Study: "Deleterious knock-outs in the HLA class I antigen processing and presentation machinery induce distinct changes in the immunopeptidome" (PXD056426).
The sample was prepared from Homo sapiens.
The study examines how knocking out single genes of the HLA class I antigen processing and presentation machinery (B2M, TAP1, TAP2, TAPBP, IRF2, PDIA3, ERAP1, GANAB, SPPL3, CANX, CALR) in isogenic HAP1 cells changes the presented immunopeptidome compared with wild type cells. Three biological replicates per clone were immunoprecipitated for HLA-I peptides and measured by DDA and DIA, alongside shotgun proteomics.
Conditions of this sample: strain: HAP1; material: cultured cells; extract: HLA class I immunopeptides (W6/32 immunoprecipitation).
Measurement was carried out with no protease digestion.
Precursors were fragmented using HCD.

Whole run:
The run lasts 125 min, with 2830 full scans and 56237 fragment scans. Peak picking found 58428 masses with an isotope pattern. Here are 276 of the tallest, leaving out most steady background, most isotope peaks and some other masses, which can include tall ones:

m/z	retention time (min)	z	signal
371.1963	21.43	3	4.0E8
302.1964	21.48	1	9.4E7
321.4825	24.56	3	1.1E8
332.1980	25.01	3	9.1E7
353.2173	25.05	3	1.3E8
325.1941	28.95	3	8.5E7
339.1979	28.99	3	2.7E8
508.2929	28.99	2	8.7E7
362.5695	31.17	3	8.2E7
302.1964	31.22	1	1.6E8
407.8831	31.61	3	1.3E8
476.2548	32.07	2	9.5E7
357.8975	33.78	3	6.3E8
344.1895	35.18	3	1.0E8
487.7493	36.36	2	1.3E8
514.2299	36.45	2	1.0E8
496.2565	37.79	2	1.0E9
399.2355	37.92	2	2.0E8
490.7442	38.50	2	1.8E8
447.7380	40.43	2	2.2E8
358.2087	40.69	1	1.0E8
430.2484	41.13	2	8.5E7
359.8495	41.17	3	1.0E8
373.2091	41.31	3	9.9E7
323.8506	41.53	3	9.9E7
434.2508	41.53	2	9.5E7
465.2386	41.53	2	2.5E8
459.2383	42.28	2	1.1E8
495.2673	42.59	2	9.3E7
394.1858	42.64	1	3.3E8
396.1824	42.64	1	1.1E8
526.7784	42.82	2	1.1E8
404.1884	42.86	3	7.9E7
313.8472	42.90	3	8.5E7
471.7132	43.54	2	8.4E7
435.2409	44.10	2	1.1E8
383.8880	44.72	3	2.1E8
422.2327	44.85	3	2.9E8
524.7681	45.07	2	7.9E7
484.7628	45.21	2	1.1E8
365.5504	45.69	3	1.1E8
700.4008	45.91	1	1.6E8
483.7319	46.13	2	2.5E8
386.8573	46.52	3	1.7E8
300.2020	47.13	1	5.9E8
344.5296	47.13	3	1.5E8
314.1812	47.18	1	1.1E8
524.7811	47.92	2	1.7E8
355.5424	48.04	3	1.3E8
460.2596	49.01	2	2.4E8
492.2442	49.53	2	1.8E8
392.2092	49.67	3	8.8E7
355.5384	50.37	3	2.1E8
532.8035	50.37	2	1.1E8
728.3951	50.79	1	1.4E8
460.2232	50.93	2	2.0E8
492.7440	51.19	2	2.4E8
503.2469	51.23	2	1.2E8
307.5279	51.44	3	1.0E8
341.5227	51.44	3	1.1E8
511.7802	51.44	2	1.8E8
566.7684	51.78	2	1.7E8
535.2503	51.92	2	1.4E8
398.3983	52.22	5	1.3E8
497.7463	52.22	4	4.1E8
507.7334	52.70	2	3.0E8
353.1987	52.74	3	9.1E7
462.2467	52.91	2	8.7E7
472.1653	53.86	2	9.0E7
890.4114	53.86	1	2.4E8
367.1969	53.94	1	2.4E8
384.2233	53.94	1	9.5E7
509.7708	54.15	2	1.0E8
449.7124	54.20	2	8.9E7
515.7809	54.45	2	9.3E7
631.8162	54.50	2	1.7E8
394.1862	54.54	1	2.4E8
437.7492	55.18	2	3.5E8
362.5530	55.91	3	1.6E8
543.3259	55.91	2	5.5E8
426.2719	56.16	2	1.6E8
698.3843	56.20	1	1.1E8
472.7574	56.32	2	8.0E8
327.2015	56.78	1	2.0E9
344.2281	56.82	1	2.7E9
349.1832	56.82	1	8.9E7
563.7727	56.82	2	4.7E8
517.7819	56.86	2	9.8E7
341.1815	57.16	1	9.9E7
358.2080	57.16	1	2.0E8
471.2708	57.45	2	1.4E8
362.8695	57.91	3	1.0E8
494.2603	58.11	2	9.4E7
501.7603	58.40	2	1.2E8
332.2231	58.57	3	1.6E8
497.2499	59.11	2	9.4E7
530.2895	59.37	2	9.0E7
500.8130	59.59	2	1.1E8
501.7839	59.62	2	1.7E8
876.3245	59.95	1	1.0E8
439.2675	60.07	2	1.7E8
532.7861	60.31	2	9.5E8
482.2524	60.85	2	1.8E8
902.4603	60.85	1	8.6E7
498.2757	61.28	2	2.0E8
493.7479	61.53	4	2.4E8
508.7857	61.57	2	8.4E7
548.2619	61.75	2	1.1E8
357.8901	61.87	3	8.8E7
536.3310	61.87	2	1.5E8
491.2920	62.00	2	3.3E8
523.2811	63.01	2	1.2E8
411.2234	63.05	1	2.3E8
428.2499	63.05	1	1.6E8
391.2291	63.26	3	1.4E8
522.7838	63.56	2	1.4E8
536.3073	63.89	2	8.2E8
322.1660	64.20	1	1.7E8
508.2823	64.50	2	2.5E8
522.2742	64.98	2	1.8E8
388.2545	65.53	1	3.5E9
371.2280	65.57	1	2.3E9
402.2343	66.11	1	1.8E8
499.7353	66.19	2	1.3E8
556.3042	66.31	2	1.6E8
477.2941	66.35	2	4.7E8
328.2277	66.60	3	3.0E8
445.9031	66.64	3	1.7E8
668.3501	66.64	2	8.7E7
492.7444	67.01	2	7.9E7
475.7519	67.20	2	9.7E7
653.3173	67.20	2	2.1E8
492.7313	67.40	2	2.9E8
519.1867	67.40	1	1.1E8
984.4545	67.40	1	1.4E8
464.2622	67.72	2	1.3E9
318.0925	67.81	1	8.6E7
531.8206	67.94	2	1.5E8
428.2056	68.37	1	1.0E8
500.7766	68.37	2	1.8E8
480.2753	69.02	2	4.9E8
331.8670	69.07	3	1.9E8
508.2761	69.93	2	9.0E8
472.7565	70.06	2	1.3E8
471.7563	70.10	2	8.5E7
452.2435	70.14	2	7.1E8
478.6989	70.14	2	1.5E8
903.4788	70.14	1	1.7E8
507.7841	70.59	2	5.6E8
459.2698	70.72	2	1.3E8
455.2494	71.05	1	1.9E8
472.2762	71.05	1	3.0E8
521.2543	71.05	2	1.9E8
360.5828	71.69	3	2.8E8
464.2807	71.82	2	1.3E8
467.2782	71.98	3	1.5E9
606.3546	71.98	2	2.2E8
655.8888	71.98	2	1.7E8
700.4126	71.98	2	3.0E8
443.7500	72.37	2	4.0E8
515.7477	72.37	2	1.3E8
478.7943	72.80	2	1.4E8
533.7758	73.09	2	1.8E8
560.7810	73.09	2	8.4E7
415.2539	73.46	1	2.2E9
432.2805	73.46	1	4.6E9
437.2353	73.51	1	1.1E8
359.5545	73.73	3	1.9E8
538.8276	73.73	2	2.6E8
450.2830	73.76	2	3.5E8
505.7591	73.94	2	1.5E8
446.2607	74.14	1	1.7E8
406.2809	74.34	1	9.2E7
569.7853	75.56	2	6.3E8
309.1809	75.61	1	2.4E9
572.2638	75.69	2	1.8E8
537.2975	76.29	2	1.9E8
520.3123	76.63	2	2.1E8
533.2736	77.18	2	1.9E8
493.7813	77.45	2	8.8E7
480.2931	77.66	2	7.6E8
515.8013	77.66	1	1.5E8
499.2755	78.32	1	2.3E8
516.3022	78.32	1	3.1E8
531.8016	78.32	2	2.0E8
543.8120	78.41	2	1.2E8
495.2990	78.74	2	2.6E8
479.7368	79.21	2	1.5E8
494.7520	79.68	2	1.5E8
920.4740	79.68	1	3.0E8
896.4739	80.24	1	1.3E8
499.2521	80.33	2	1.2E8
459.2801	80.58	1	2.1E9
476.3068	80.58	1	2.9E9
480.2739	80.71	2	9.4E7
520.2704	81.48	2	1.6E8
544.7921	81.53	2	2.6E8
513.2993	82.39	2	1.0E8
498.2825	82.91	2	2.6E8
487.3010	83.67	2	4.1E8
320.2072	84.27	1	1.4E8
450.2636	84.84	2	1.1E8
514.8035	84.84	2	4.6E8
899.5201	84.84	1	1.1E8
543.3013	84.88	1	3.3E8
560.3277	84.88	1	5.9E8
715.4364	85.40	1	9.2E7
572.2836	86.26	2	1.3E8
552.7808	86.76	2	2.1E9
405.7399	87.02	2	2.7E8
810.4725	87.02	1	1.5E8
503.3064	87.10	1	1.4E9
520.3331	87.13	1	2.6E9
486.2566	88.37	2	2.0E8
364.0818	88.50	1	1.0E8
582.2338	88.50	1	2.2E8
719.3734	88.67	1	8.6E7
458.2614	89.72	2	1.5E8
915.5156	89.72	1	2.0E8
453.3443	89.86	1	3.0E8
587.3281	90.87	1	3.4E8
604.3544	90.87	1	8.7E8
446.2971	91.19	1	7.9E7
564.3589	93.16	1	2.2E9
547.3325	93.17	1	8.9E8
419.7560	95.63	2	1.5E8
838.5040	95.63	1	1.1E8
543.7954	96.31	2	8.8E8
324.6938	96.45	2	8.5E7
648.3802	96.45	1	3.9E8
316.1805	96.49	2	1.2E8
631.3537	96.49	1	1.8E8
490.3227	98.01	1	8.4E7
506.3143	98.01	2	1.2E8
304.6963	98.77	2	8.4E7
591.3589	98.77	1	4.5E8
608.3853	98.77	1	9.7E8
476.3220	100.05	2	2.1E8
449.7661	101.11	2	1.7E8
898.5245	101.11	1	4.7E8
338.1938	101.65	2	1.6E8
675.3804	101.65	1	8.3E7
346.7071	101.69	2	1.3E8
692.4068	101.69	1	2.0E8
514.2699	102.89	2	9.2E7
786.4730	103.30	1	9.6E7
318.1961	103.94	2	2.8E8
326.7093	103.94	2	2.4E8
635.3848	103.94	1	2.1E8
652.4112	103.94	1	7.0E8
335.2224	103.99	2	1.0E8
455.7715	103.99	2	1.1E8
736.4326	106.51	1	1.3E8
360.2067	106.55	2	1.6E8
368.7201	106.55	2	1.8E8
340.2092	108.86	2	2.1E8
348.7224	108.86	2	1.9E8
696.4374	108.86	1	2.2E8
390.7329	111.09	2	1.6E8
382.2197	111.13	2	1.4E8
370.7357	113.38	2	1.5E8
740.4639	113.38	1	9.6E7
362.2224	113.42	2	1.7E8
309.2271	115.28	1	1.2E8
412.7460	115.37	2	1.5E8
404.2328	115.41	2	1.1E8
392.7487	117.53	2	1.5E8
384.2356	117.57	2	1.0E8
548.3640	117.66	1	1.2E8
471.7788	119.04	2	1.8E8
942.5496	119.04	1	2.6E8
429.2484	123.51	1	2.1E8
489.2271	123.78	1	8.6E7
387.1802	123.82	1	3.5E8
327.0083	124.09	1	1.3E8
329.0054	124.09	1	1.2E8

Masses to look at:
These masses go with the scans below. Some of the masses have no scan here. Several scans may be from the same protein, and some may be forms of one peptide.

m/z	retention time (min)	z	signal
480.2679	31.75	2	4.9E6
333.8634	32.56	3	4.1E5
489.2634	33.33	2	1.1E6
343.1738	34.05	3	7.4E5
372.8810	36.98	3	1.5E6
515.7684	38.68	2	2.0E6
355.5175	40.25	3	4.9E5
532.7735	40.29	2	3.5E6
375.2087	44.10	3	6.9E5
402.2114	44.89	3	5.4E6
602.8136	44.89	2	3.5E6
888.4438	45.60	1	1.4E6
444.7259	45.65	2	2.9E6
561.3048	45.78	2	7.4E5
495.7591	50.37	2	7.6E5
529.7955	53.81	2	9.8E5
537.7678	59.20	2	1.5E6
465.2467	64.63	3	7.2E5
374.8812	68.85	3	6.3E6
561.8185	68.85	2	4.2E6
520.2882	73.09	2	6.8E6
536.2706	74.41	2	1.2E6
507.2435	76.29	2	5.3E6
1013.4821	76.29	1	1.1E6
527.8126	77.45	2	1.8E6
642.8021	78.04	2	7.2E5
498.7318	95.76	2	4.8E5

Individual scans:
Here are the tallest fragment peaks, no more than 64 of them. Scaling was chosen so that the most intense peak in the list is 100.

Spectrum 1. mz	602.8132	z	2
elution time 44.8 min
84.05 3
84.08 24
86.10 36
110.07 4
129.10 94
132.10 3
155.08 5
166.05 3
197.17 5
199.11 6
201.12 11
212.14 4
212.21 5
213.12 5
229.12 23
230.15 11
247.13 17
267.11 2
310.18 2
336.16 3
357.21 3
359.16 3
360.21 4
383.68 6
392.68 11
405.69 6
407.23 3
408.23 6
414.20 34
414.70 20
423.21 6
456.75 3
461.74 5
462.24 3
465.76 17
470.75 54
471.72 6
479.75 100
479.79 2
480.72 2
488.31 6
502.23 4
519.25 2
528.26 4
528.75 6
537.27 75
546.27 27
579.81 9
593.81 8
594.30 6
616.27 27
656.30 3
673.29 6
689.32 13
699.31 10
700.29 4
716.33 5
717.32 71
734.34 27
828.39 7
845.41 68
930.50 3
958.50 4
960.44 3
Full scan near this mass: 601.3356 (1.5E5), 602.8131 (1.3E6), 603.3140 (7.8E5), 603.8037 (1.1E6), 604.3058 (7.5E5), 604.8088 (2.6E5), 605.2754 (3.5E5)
Peak labels: 132.10 y1 +L; 247.13 y2 +D; 360.21 y3 +I; 488.31 y4 +K; 502.23 b4; 616.27 b5 +N; 717.32 b6 +T; 359.16 b6^2; 845.41 b7 +K; 423.21 b7^2; 958.50 b8 +I; 479.75 b8^2; 537.27 b9^2 +D; 229.12 y2-18; 699.31 b6-18; 700.29 b6-17; 828.39 b7-17; 414.20 b7-18^2; 414.70 b7-17^2; 470.75 b8-18^2; 528.26 b9-18^2; 528.75 b9-17^2; 689.32 a6; 930.50 a8; 593.81 precursor-18^2; 594.30 precursor-17^2; 212.14 internal TK-18; 230.15 internal TK; 357.21 internal KID; 84.05 imm E-18; 84.08 imm K-17; 86.10 imm L/I
Candidate peptides:
* REESNTKIDL (0.99)
Source protein: Vigilin (HDLBP, Q00341)

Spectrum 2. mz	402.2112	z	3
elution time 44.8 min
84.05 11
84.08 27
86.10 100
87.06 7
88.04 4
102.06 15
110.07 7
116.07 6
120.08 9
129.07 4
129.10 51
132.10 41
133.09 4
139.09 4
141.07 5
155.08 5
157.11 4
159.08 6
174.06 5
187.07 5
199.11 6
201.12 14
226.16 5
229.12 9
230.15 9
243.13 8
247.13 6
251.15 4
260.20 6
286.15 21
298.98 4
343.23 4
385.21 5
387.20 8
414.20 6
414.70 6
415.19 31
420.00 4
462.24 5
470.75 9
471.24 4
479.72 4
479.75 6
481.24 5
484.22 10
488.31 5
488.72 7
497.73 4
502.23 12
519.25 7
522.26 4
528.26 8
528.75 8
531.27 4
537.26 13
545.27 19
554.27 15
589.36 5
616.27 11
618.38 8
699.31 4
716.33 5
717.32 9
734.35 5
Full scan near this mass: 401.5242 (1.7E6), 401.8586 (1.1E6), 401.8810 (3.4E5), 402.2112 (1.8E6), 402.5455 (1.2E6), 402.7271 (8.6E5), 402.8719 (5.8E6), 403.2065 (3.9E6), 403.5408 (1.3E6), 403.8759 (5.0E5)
The same neutral mass as scan 1, at another charge and at about the same time. Recurring here: scan 1's b4, b5, b6, b8^2, b9^2, y1, y2 and y4.
Peak labels: 132.10 y1 +L; 247.13 y2 +D; 488.31 y4 +KI; 589.36 y5 +T; 286.15 b2 +RE; 415.19 b3 +E; 502.23 b4 +S; 616.27 b5 +N; 717.32 b6 +T; 479.75 b8^2 +KI; 537.26 b9^2 +D; 229.12 y2-18; 484.22 b4-18; 699.31 b6-18; 414.20 b7-18^2; 414.70 b7-17^2; 470.75 b8-18^2; 471.24 b8-17^2; 528.26 b9-18^2; 528.75 b9-17^2; 387.20 a3; 230.15 internal TK; 343.23 internal TKI; 84.05 imm E-18; 84.08 imm K-17; 86.10 imm L/I; 87.06 imm N; 88.04 imm D; 102.06 imm E
Candidate peptides:
* REESNTKIDL (0.99)
Source protein: Vigilin (HDLBP, Q00341)

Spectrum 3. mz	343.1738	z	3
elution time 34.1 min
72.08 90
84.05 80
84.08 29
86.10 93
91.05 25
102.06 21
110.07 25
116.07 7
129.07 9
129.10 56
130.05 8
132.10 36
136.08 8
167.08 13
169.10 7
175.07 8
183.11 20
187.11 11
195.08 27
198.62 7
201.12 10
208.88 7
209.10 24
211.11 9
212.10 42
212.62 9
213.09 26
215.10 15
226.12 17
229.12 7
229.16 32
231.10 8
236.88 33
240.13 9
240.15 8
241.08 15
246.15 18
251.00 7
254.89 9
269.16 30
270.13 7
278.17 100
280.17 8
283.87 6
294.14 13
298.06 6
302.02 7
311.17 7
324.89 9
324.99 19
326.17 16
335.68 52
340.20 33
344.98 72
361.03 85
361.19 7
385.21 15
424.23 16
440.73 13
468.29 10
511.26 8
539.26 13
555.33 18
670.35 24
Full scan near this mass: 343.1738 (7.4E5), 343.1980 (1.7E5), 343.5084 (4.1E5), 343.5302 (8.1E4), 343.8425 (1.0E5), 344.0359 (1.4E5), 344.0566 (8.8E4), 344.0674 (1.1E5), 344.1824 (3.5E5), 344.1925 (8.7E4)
Peak labels: 132.10 y1 +L; 269.16 y2 +H; 340.20 y3 +A; 468.29 y4 +K; 555.33 y5 +S; 278.17 y5^2; 670.35 y6 +D; 335.68 y6^2; 385.21 y7^2 +V; 440.73 y8-18^2; 241.08 b2-18; 102.06 a1; 231.10 a2; 424.23 internal SKAH; 72.08 imm V; 84.05 imm E-18; 84.08 imm K-17; 86.10 imm L/I; 110.07 imm H
Candidate peptides:
* EEVDSKAHL (0.99)
Source protein: Zinc finger protein 579 (ZNF579, Q8NAF0)

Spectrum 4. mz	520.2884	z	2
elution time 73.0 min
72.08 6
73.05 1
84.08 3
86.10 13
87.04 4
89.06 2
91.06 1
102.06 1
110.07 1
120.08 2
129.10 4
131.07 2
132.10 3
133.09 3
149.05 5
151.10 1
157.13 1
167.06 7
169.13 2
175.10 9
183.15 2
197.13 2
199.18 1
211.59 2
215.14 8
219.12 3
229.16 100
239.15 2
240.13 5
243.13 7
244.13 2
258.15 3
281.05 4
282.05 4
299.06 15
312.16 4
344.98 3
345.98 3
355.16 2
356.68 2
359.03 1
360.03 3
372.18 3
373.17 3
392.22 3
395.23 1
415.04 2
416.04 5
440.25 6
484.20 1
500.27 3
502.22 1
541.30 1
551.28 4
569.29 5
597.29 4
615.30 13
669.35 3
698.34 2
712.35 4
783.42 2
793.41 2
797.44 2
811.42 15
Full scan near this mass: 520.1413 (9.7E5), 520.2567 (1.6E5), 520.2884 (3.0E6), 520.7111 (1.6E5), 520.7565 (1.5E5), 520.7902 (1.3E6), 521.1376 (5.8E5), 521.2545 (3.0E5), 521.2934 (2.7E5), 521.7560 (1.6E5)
Peak labels: 132.10 y1 +L; 229.16 y2 +P; 797.44 y7; 243.13 b2 +LE; 372.18 b3 +E; 500.27 b4 +K; 615.30 b5 +D; 712.35 b6 +P; 356.68 b6^2; 811.42 b7 +V; 597.29 b5-18; 793.41 b7-18; 215.14 a2; 783.42 a7; 169.13 internal PV-28; 197.13 internal PV; 240.13 internal EK-18; 244.13 internal KD; 258.15 internal EK; 312.16 internal DPV; 355.16 internal EKD-18; 373.17 internal EKD; 440.25 internal KDPV; 502.22 internal EEKD; 72.08 imm V; 84.08 imm K-17; 86.10 imm L/I; 102.06 imm E
Candidate peptides:
* LEEKDPVPL (0.99)
Source protein: Large ribosomal subunit protein bL28m (MRPL28, Q13084)

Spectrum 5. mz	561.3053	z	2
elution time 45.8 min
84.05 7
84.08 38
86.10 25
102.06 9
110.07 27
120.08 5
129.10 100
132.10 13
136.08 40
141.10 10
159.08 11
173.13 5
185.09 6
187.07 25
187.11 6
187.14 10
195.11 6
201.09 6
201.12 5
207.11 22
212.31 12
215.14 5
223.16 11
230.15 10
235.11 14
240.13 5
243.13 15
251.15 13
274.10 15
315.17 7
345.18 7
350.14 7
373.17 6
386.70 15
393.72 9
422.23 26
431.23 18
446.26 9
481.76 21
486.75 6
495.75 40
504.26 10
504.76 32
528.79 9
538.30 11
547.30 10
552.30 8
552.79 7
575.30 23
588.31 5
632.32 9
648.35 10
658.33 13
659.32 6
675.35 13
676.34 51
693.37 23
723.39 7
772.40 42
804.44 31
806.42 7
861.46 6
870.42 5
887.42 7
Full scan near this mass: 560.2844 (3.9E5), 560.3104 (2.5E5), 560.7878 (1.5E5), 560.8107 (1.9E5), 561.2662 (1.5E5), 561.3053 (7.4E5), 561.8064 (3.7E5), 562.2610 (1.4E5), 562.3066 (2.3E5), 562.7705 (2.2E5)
Peak labels: 132.10 y1 +L; 446.26 y4 +KGE; 547.30 y5 +T; 504.26 b4; 575.30 b5 +A; 676.34 b6 +T; 804.44 b7 +K; 861.46 b8 +G; 431.23 b8^2; 495.75 b9^2 +E; 243.13 y2-18; 658.33 b6-18; 659.32 b6-17; 393.72 b7-18^2; 422.23 b8-18^2; 486.75 b9-18^2; 648.35 a6; 552.30 precursor-18^2; 552.79 precursor-17^2; 315.17 internal KGE; 84.05 imm E-18; 84.08 imm K-17; 86.10 imm L/I; 102.06 imm E; 120.08 imm F
Candidate peptides:
* REAFATKGEL (0.90)
Source protein: Zinc finger protein 579 (ZNF579, Q8NAF0)

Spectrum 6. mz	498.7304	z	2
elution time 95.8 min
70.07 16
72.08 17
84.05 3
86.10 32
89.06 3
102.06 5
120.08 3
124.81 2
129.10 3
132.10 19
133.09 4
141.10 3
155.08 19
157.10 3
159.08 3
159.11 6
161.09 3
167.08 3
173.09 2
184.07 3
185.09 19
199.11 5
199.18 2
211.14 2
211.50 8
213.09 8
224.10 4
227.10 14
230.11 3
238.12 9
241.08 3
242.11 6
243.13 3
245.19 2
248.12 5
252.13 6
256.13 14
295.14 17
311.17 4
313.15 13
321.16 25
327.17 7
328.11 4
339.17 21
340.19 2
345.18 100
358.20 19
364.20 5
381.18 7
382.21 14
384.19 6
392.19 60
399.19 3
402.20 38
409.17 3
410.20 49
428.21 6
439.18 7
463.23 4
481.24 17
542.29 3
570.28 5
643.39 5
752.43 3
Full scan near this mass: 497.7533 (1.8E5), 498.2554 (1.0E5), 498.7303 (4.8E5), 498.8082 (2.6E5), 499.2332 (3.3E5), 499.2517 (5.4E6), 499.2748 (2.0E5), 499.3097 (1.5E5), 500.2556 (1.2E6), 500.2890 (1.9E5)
Peak labels: 132.10 y1 +L; 358.20 y3 +PE; 570.28 y5 +PD; 241.08 b2 +(-17.03)-QE; 328.11 b3 +S; 243.13 y2-18; 340.19 y3-18; 409.17 b4-18; 84.05 a1; 213.09 a2; 70.07 imm P; 72.08 imm V; 86.10 imm L/I; 102.06 imm E
Candidate peptides:
* (-17.03)-QESVPDPEL (0.98)
Source protein: Ubiquitin-like protein 7 (UBL7, Q96S82)

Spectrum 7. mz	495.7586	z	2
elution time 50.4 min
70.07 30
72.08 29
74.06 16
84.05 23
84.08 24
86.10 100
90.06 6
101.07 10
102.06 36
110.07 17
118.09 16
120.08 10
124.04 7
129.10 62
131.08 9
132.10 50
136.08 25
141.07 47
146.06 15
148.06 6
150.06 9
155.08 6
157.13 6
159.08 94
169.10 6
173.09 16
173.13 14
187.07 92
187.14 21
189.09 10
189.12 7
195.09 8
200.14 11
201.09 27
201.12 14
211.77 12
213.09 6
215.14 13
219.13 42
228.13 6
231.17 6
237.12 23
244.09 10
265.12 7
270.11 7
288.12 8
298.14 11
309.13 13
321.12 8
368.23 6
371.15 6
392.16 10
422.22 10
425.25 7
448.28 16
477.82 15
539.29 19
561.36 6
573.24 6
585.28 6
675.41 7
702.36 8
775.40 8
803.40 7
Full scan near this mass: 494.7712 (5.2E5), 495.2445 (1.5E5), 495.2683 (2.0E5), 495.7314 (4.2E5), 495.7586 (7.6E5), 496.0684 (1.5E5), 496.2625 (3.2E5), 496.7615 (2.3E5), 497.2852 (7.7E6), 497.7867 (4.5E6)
Peak labels: 132.10 y1 +I; 219.13 y2 +S; 448.28 y4 +KT; 561.36 y5 +L; 675.41 y6 +N; 187.07 b2 +GE; 201.12 y2-18; 159.08 a2; 288.12 a3; 74.06 imm T; 84.05 imm E-18; 84.08 imm K-17; 86.10 imm L/I; 102.06 imm E
Candidate peptides:
* GEENLKTSI (0.99)
Source protein: tRNA (guanosine(18)-2'-O)-methyltransferase TARBP1 (TARBP1, Q13395)

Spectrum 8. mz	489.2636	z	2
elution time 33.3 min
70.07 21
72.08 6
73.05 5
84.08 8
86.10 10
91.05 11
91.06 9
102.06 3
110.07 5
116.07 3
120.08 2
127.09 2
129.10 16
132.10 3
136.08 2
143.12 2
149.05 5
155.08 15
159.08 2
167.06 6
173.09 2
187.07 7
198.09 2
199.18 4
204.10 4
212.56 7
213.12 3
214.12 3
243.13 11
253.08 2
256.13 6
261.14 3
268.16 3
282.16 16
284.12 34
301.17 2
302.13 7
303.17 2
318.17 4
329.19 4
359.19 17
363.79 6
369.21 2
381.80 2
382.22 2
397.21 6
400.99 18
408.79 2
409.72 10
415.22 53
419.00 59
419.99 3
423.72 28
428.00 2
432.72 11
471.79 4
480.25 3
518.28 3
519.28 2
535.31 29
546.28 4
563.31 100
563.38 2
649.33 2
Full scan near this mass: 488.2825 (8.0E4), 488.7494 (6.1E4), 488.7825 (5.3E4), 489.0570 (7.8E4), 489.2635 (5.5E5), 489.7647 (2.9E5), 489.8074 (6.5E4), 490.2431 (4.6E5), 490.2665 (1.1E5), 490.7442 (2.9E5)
Peak labels: 132.10 y1 +L; 261.14 y2 +E; 318.17 y3 +G; 415.22 y4 +P; 649.33 y6 +PH; 329.19 b3 +RAT; 563.31 b5 +PH; 282.16 b5^2; 359.19 b7^2 +PG; 423.72 b8^2 +E; 243.13 y2-18; 397.21 y4-18; 546.28 b5-17; 535.31 a5; 480.25 precursor-18^2; 127.09 internal PG-28; 155.08 internal PG; 159.08 internal GE-28; 173.09 internal AT; 187.07 internal GE; 284.12 internal PGE; 70.07 imm P; 86.10 imm L/I; 102.06 imm E; 110.07 imm H
Candidate peptides:
* RATPHPGEL (0.99)
Source protein: Leucine-rich repeat-containing protein 1 (LRRC1, Q9BTT6)

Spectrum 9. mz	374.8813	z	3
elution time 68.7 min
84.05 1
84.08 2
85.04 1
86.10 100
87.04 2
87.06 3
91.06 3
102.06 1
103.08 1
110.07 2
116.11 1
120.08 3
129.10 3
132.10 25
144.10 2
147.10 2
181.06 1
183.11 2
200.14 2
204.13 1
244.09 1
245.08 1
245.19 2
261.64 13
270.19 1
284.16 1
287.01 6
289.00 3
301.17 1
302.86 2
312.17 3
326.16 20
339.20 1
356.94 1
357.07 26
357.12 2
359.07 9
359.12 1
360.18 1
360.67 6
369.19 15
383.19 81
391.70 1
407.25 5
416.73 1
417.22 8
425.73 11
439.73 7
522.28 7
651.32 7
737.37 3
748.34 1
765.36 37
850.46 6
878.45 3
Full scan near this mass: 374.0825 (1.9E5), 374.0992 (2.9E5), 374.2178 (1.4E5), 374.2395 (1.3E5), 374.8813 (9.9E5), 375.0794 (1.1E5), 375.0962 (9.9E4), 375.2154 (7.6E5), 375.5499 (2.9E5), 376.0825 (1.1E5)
Peak labels: 132.10 y1 +L; 245.19 y2 +L; 270.19 b2 +RL; 407.25 b3 +H; 204.13 b3^2; 522.28 b4 +D; 261.64 b4^2; 651.32 b5 +E; 326.16 b5^2; 765.36 b6 +N; 383.19 b6^2; 878.45 b7 +I; 439.73 b7^2; 748.34 b6-17; 737.37 a6; 850.46 a7; 244.09 internal EN; 245.08 internal DE; 359.12 internal DEN; 84.05 imm E-18; 86.10 imm L/I; 87.06 imm N; 102.06 imm E; 110.07 imm H
Candidate peptides:
* RLHDENILL (0.99)
Source protein: Protein fantom (RPGRIP1L, Q68CZ1)

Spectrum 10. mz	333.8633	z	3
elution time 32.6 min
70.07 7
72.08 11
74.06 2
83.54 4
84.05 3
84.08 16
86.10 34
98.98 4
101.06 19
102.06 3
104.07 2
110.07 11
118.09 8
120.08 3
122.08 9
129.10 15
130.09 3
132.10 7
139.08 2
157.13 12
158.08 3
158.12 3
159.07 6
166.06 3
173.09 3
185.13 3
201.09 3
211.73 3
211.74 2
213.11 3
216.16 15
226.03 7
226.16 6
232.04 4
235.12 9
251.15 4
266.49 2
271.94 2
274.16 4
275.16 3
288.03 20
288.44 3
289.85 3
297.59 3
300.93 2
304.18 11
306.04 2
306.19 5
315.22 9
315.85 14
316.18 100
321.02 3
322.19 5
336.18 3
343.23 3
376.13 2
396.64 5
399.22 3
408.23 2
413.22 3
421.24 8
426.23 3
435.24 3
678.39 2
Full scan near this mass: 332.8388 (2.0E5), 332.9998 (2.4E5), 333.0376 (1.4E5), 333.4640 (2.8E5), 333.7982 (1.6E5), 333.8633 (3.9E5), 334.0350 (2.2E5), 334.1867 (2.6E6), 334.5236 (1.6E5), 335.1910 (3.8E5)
Peak labels: 118.09 y1 +V; 343.23 y3 +PK; 678.39 y6 +PHT; 408.23 y7^2 +H; 185.13 b2 +AL; 322.19 b3 +H; 399.22 y7-18^2; 304.18 b3-18; 157.13 a2; 70.07 imm P; 72.08 imm V; 74.06 imm T; 84.08 imm K-17; 86.10 imm L/I; 110.07 imm H
Candidate peptides:
* ALHPHTPKV (0.95)
Source protein: TELO2-interacting protein 1 homolog (TTI1, O43156)

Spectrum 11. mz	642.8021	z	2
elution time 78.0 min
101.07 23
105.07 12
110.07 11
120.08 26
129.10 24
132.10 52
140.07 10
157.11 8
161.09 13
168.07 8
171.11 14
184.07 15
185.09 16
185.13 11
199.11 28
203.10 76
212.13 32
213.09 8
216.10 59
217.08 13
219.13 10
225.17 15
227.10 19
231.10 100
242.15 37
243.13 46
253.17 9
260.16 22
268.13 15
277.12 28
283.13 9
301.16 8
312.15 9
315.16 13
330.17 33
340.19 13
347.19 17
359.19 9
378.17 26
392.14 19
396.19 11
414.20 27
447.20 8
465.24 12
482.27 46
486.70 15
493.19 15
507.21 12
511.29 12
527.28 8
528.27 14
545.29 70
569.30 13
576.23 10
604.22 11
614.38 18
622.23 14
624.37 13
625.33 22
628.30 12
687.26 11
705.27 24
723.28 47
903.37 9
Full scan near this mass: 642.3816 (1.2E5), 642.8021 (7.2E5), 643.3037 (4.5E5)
Peak labels: -
Candidate peptides: none found

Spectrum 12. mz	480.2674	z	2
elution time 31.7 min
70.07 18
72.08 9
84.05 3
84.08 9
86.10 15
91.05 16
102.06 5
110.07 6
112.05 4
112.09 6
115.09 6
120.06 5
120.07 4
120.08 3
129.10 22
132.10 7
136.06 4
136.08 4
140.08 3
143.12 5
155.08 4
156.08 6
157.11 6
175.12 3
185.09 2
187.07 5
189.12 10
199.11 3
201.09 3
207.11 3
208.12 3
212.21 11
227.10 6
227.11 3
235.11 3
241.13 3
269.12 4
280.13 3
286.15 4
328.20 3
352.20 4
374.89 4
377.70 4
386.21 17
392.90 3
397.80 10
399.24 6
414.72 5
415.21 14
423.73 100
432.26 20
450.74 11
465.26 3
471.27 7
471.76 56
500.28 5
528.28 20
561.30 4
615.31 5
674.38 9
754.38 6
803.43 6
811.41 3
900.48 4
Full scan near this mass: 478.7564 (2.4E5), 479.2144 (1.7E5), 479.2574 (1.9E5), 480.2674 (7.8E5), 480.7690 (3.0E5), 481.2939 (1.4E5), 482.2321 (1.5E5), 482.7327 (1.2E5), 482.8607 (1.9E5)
Peak labels: 132.10 y1 +L; 189.12 y2 +G; 432.26 y4 +SR; 561.30 y5 +E; 674.38 y6 +I; 803.43 y7 +E; 286.15 b2 +RE; 399.24 b3 +I; 528.28 b4 +E; 615.31 b5 +S; 386.21 b6^2 +R; 414.72 b7^2 +G; 328.20 y3-17; 208.12 y4-17^2; 269.12 b2-17; 754.38 b6-17; 377.70 b6-17^2; 811.41 b7-17; 500.28 a4; 471.27 precursor-18^2; 471.76 precursor-17^2; 84.05 imm E-18; 86.10 imm L/I; 102.06 imm E; 112.09 imm R-17
Candidate peptides:
* REIESRGL (0.99)
Source protein: N-chimaerin (CHN1, P15882)

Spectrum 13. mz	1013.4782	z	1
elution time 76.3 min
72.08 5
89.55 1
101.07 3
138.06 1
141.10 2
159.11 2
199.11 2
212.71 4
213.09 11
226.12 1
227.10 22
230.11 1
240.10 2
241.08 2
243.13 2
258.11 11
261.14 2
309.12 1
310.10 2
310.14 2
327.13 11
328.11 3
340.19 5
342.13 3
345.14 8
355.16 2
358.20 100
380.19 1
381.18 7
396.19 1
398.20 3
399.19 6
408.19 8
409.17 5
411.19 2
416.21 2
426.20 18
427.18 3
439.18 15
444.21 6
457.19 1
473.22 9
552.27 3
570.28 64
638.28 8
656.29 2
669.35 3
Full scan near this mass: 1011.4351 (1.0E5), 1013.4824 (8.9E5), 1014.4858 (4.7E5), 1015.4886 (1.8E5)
Compared with scan 6, the neutral mass is about 17.02 Da heavier. The peaks in common include scan 6's y3 and y5. Shifted by that mass: that scan's b2 to 258.11, b3 to 345.14.
Peak labels: 261.14 y2 +EL; 358.20 y3 +P; 473.22 y4 +D; 570.28 y5 +P; 669.35 y6 +V; 258.11 b2 +QE; 345.14 b3 +S; 444.21 b4 +V; 656.29 b6 +PD; 243.13 y2-18; 340.19 y3-18; 552.27 y5-18; 426.20 b4-18; 427.18 b4-17; 638.28 b6-18; 101.07 a1; 230.11 a2; 416.21 a4; 199.11 internal PE-28; 213.09 internal PD; 227.10 internal PE; 310.14 internal PDP; 342.13 internal DPE; 399.19 internal SVPD; 439.18 internal PDPE; 72.08 imm V
Candidate peptides:
* QESVPDPEL (0.99)
Source protein: Ubiquitin-like protein 7 (UBL7, Q96S82)

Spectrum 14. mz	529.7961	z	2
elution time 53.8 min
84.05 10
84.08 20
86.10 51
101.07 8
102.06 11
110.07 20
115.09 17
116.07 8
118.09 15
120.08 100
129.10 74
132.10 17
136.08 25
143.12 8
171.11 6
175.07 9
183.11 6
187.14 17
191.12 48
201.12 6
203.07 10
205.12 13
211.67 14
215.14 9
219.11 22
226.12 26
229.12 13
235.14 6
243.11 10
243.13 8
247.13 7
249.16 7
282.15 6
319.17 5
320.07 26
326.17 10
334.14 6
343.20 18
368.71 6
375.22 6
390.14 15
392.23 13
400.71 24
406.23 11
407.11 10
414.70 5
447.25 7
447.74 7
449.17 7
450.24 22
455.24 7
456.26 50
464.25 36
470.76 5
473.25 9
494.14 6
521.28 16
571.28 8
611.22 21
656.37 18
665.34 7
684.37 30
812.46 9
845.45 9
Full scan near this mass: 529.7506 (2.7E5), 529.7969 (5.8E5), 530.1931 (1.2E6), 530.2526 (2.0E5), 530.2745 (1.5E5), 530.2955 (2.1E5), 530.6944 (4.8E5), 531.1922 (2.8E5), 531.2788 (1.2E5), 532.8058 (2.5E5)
Peak labels: 132.10 y1 +L; 247.13 y2 +D; 375.22 y3 +K; 571.28 b5; 684.37 b6 +L; 812.46 b7 +K; 464.25 b8^2 +D; 229.12 y2-18; 455.24 b8-18^2; 656.37 a6; 521.28 precursor-17^2; 84.05 imm E-18; 84.08 imm K-17; 86.10 imm L/I; 102.06 imm E
Candidate peptides:
* REVEGLKDL (0.98)
Source protein: Rho guanine nucleotide exchange factor 2 (ARHGEF2, Q92974)

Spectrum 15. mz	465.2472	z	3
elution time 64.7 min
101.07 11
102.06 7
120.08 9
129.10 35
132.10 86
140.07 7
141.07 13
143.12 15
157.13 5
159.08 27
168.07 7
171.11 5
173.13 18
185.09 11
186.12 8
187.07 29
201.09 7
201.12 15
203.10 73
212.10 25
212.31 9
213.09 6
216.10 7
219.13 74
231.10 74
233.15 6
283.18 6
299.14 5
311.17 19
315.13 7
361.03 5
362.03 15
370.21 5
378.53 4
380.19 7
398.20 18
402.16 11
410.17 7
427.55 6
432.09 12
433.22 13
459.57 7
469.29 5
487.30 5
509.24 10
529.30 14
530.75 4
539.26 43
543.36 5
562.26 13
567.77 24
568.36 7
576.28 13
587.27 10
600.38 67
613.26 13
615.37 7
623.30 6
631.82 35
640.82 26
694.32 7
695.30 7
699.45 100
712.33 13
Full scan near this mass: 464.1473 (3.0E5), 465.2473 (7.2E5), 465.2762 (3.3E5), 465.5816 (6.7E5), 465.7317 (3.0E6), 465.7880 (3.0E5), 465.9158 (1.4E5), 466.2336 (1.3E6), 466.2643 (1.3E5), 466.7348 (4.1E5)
Peak labels: -
Candidate peptides: none found

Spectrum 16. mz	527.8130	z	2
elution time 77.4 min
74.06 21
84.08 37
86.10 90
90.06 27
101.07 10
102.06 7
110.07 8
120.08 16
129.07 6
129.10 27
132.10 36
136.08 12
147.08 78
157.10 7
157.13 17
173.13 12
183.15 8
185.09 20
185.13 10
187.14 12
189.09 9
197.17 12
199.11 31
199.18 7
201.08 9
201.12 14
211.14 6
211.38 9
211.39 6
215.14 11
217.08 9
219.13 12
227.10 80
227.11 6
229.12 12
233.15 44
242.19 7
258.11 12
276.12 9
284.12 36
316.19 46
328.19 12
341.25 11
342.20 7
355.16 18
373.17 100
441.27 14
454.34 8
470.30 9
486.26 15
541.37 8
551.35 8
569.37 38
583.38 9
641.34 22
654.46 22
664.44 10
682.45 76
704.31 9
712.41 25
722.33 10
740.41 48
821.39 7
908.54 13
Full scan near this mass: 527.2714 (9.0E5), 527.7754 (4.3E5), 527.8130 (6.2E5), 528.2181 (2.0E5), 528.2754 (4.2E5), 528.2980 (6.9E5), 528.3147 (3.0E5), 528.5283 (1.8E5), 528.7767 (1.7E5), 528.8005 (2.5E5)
Peak labels: 90.06 y1 +A; 147.08 y2 +G; 276.12 y3 +E; 373.17 y4 +P; 486.26 y5 +I; 242.19 b2 +KL; 341.25 b3 +V; 470.30 b4 +E; 569.37 b5 +V; 682.45 b6 +I; 908.54 b8 +PE; 129.07 y2-18; 258.11 y3-18; 355.16 y4-18; 551.35 b5-18; 664.44 b6-18; 541.37 a5; 654.46 a6; 284.12 internal PEG; 328.19 internal VEV; 342.20 internal LVE; 441.27 internal LVEV; 84.08 imm K-17; 86.10 imm L/I; 102.06 imm E
Candidate peptides:
* KLVEVIPEGA (0.99)
Source protein: Threonylcarbamoyladenosine tRNA methylthiotransferase (CDKAL1, Q5VV42)

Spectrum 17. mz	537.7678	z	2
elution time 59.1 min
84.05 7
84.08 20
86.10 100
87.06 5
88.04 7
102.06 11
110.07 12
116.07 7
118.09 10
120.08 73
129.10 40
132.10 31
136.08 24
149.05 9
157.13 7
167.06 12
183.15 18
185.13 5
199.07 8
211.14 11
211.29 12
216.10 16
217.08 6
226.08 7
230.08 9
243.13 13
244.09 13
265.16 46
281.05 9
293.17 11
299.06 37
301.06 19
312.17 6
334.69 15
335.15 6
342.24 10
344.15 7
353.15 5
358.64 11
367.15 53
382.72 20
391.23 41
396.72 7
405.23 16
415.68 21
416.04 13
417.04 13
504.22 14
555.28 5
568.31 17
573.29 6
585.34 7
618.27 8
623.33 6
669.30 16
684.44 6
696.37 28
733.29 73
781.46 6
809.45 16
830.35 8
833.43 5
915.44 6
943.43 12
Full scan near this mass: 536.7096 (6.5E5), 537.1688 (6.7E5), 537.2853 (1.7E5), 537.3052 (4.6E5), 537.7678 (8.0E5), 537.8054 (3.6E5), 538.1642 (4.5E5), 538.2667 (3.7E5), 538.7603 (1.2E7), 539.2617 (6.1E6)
Peak labels: 132.10 y1 +L; 342.24 y3 +PL; 504.22 b4; 618.27 b5 +N; 733.29 b6 +D; 367.15 b6^2; 830.35 b7 +P; 415.68 b7^2; 943.43 b8 +L; 669.30 b6-64; 358.64 b6-17^2; 915.44 a8; 84.05 imm E-18; 86.10 imm L/I; 87.06 imm N; 88.04 imm D; 102.06 imm E
Candidate peptides:
* REAM(+15.99)NDPLL (0.99)
Source protein: ATP-dependent RNA helicase DHX15 (DHX15, O43143)

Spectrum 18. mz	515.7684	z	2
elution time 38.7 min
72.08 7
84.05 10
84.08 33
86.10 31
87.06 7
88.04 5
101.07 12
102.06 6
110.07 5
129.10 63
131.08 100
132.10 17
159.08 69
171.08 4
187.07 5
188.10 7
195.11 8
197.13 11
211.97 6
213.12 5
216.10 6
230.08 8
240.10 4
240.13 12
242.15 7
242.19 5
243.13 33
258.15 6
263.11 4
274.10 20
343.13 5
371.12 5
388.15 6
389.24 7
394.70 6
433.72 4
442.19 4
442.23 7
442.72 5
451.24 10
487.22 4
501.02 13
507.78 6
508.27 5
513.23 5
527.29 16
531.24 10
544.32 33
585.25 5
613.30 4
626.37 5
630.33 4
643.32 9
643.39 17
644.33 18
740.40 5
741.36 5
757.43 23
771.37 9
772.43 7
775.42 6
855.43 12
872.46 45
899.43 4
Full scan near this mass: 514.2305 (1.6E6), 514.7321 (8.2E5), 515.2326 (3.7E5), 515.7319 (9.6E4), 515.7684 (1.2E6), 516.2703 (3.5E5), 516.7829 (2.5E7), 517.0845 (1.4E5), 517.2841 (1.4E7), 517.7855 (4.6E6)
Peak labels: 132.10 y1 +L; 544.32 y4 +RQQ; 643.39 y5 +V; 757.43 y6 +N; 872.46 y7 +D; 159.08 b2 +SA; 274.10 b3 +D; 388.15 b4 +N; 487.22 b5 +V; 643.32 b6 +R; 771.37 b7 +Q; 899.43 b8 +Q; 242.15 y2-18; 243.13 y2-17; 527.29 y4-17; 740.40 y6-17; 855.43 y7-17; 371.12 b4-17; 131.08 a2; 187.07 internal AD; 230.08 internal DN; 72.08 imm V; 84.05 imm Q-17; 86.10 imm L/I; 87.06 imm N; 88.04 imm D; 101.07 imm Q
Candidate peptides:
* SADNVRQQL (0.99)
Source protein: ATP-dependent RNA helicase DHX15 (DHX15, O43143)

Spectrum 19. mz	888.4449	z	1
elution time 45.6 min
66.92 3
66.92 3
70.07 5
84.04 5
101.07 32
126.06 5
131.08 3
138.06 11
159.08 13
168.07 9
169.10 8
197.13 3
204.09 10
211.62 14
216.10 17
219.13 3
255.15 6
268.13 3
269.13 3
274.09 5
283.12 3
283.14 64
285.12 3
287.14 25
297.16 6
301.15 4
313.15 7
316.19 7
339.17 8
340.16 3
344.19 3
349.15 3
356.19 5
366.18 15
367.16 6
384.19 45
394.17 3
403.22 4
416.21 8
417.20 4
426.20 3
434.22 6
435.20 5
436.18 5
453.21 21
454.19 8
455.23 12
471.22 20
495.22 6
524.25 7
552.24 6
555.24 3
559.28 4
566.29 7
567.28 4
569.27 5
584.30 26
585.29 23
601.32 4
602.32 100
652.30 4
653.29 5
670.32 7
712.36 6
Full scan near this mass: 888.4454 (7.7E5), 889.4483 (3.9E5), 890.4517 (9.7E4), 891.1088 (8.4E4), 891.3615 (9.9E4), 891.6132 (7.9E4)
Peak labels: 219.13 y2 +SL; 434.22 y4 +NT; 602.32 y6 +PA; 159.08 b2 +SA; 287.14 b3 +Q; 384.19 b4 +P; 455.23 b5 +A; 569.27 b6 +N; 670.32 b7 +T; 416.21 y4-18; 417.20 y4-17; 584.30 y6-18; 585.29 y6-17; 712.36 y7-18; 366.18 b4-18; 367.16 b4-17; 552.24 b6-17; 652.30 b7-18; 653.29 b7-17; 131.08 a2; 356.19 a4; 169.10 internal PA; 216.10 internal NT; 283.14 internal PAN; 297.16 internal AQP; 471.22 internal PANTS; 70.07 imm P; 84.04 imm Q-17; 101.07 imm Q
Candidate peptides:
* SAQPANTSL (0.99)
Source protein: Pumilio homolog 1 (PUM1, Q14671)

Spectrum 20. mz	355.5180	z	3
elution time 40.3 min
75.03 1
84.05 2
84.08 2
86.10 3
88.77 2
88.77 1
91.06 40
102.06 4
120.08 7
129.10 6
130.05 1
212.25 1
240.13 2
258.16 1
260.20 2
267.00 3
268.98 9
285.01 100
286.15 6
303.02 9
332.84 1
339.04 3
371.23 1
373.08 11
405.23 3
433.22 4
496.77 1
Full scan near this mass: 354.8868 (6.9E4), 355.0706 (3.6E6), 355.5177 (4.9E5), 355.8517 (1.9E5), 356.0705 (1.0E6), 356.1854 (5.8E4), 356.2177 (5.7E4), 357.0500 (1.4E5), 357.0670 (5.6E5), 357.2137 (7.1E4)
Peak labels: 260.20 y2 +KL; 286.15 b2 +RE; 433.22 b3 +F; 371.23 y3-17; 258.16 a2; 405.23 a3; 84.05 imm E-18; 84.08 imm K-17; 86.10 imm L/I; 102.06 imm E; 120.08 imm F
Candidate peptides:
* REFEDQKL (0.90)
Source protein: tRNA N(3)-cytidine methyltransferase METTL6 (METTL6, Q8TCB7)

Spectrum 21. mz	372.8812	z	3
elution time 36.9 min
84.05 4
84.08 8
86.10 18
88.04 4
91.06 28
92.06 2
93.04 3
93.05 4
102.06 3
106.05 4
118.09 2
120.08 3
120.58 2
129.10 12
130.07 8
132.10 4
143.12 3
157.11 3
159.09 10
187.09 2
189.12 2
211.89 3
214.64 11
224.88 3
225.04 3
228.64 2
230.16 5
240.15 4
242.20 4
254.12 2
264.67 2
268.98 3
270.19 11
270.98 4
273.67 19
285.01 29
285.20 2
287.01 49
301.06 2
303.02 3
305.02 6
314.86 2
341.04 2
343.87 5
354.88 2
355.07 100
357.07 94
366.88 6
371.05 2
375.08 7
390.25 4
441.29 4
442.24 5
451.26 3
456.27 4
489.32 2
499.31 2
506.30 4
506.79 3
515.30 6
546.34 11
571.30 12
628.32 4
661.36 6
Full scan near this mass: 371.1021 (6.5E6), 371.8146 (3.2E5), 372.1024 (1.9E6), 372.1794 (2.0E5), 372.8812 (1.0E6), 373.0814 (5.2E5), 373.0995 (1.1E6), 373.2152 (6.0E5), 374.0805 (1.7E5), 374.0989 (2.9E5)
Peak labels: 106.05 y1 +S; 390.25 y3 +RK; 489.32 y4 +V; 546.34 y5 +G; 273.67 y5^2; 661.36 y6 +D; 270.19 b2 +RI; 456.27 b3 +W; 228.64 b3^2; 571.30 b4 +D; 628.32 b5 +G; 506.30 b8^2 +VRK; 88.04 y1-18; 264.67 y5-18^2; 242.20 a2; 366.88 precursor-18^3; 441.29 internal GVRK; 84.08 imm K-17; 86.10 imm L/I; 159.09 imm W
Candidate peptides:
* RIWDGVRKS (0.99)
Source protein: Nonsense-mediated mRNA decay factor SMG9 (SMG9, Q9H0W8)

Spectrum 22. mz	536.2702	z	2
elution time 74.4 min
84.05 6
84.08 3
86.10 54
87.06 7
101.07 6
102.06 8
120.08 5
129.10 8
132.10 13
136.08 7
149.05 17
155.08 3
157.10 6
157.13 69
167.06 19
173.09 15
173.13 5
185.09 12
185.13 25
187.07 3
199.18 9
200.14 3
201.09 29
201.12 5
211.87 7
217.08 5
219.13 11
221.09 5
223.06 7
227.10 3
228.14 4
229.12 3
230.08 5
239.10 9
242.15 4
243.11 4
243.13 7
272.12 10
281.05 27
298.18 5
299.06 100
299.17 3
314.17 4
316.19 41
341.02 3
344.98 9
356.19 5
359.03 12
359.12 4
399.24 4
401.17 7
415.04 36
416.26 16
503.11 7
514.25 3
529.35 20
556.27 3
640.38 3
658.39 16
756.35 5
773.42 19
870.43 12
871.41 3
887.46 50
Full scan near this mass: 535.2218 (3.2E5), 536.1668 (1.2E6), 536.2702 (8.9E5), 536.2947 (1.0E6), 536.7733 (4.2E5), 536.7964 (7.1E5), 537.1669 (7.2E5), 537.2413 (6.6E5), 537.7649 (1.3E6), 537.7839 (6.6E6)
Peak labels: 132.10 y1 +L; 219.13 y2 +S; 316.19 y3 +P; 201.09 b2 +AE; 272.12 b3 +A; 401.17 b4 +E; 514.25 b5 +L; 756.35 b8 +GGQ; 201.12 y2-18; 298.18 y3-18; 173.09 a2; 228.14 internal LGG; 243.11 internal GGQ; 314.17 internal AEL; 356.19 internal LGGQ; 84.05 imm E-18; 86.10 imm L/I; 101.07 imm Q; 102.06 imm E
Candidate peptides:
* AEAELGGQPSL (0.99)
Source protein: Puratrophin-1 (PLEKHG4, Q58EX7)
Probable second peptide in the scan: ALNDEIRQL [z=2] - 185.13 b2; 299.17 b3; 416.26 y3; 529.35 y4; 658.39 y5; 773.42 y6; 887.46 y7

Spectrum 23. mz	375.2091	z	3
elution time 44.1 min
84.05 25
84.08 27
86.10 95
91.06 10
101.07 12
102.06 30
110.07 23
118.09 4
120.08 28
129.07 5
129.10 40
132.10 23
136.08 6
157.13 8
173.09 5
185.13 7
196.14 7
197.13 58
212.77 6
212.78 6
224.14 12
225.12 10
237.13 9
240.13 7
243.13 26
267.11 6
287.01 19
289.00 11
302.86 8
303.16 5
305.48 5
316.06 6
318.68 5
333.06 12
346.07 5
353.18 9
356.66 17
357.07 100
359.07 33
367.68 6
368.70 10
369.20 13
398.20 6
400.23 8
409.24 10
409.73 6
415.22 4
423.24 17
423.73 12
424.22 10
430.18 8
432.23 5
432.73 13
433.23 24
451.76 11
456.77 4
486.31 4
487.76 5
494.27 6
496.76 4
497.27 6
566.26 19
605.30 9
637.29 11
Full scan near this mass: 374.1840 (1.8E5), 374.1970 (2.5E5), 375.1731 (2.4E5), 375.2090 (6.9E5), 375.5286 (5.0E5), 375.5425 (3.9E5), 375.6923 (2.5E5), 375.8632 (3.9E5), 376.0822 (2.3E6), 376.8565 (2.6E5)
Peak labels: 132.10 y1 +L; 398.20 y3 +HE; 497.27 y4 +V; 496.76 b8^2; 243.13 y2-18; 240.13 y4-18^2; 368.70 y6-18^2; 432.73 y7-18^2; 433.23 y7-17^2; 224.14 b2-18; 225.12 b2-17; 353.18 b3-17; 423.24 b7-18^2; 423.73 b7-17^2; 487.76 b8-18^2; 101.07 a1; 369.20 precursor-18^3; 494.27 internal EKVH; 84.05 imm E-18; 84.08 imm K-17; 86.10 imm L/I; 102.06 imm E; 110.07 imm H
Candidate peptides:
* QLQEKVHEL (0.90)
Source protein: Protein fantom (RPGRIP1L, Q68CZ1)

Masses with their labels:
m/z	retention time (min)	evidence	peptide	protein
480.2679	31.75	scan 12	REIESRGL	CHN1
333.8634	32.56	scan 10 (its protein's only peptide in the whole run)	ALHPHTPKV	TTI1 (rests on one peptide)
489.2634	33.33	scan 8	RATPHPGEL	LRRC1
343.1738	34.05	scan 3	EEVDSKAHL	ZNF579
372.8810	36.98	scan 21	RIWDGVRKS	SMG9
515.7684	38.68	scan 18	SADNVRQQL	DHX15
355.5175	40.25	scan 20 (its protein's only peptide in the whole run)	REFEDQKL	METTL6 (rests on one peptide)
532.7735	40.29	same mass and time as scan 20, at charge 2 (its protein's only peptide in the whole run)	REFEDQKL	METTL6 (rests on one peptide)
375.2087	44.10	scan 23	QLQEKVHEL	RPGRIP1L
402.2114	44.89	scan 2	REESNTKIDL	HDLBP
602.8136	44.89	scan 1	REESNTKIDL	HDLBP
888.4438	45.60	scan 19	SAQPANTSL	PUM1
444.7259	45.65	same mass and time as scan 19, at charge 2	SAQPANTSL	PUM1
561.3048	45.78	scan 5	REAFATKGEL	ZNF579
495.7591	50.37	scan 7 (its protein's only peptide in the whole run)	GEENLKTSI	TARBP1 (rests on one peptide)
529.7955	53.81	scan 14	REVEGLKDL	ARHGEF2
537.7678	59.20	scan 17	REAM(+15.99)NDPLL	DHX15
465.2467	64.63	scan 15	unassigned	-
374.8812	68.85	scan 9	RLHDENILL	RPGRIP1L
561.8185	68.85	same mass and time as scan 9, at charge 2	RLHDENILL	RPGRIP1L
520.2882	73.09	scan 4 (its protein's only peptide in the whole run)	LEEKDPVPL	MRPL28 (rests on one peptide)
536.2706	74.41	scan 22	AEAELGGQPSL	PLEKHG4
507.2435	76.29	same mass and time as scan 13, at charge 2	QESVPDPEL	UBL7
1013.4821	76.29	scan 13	QESVPDPEL	UBL7
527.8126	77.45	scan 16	KLVEVIPEGA	CDKAL1
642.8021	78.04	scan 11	unassigned	-
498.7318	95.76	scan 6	(-17.03)-QESVPDPEL	UBL7

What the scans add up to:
- Scans 3 and 5: 2 peptides of Zinc finger protein 579 (ZNF579, Q8NAF0). These scans cover residues 236-245 and 546-554 of its 562 residues.
- Scans 9 and 23: 2 peptides of Protein fantom (RPGRIP1L, Q68CZ1). These scans cover residues 56-64 and 114-122 of its 1315 residues.
- Scans 17 and 18: 2 peptides of ATP-dependent RNA helicase DHX15 (DHX15, O43143). These scans cover residues 243-251 and 656-664 of its 795 residues.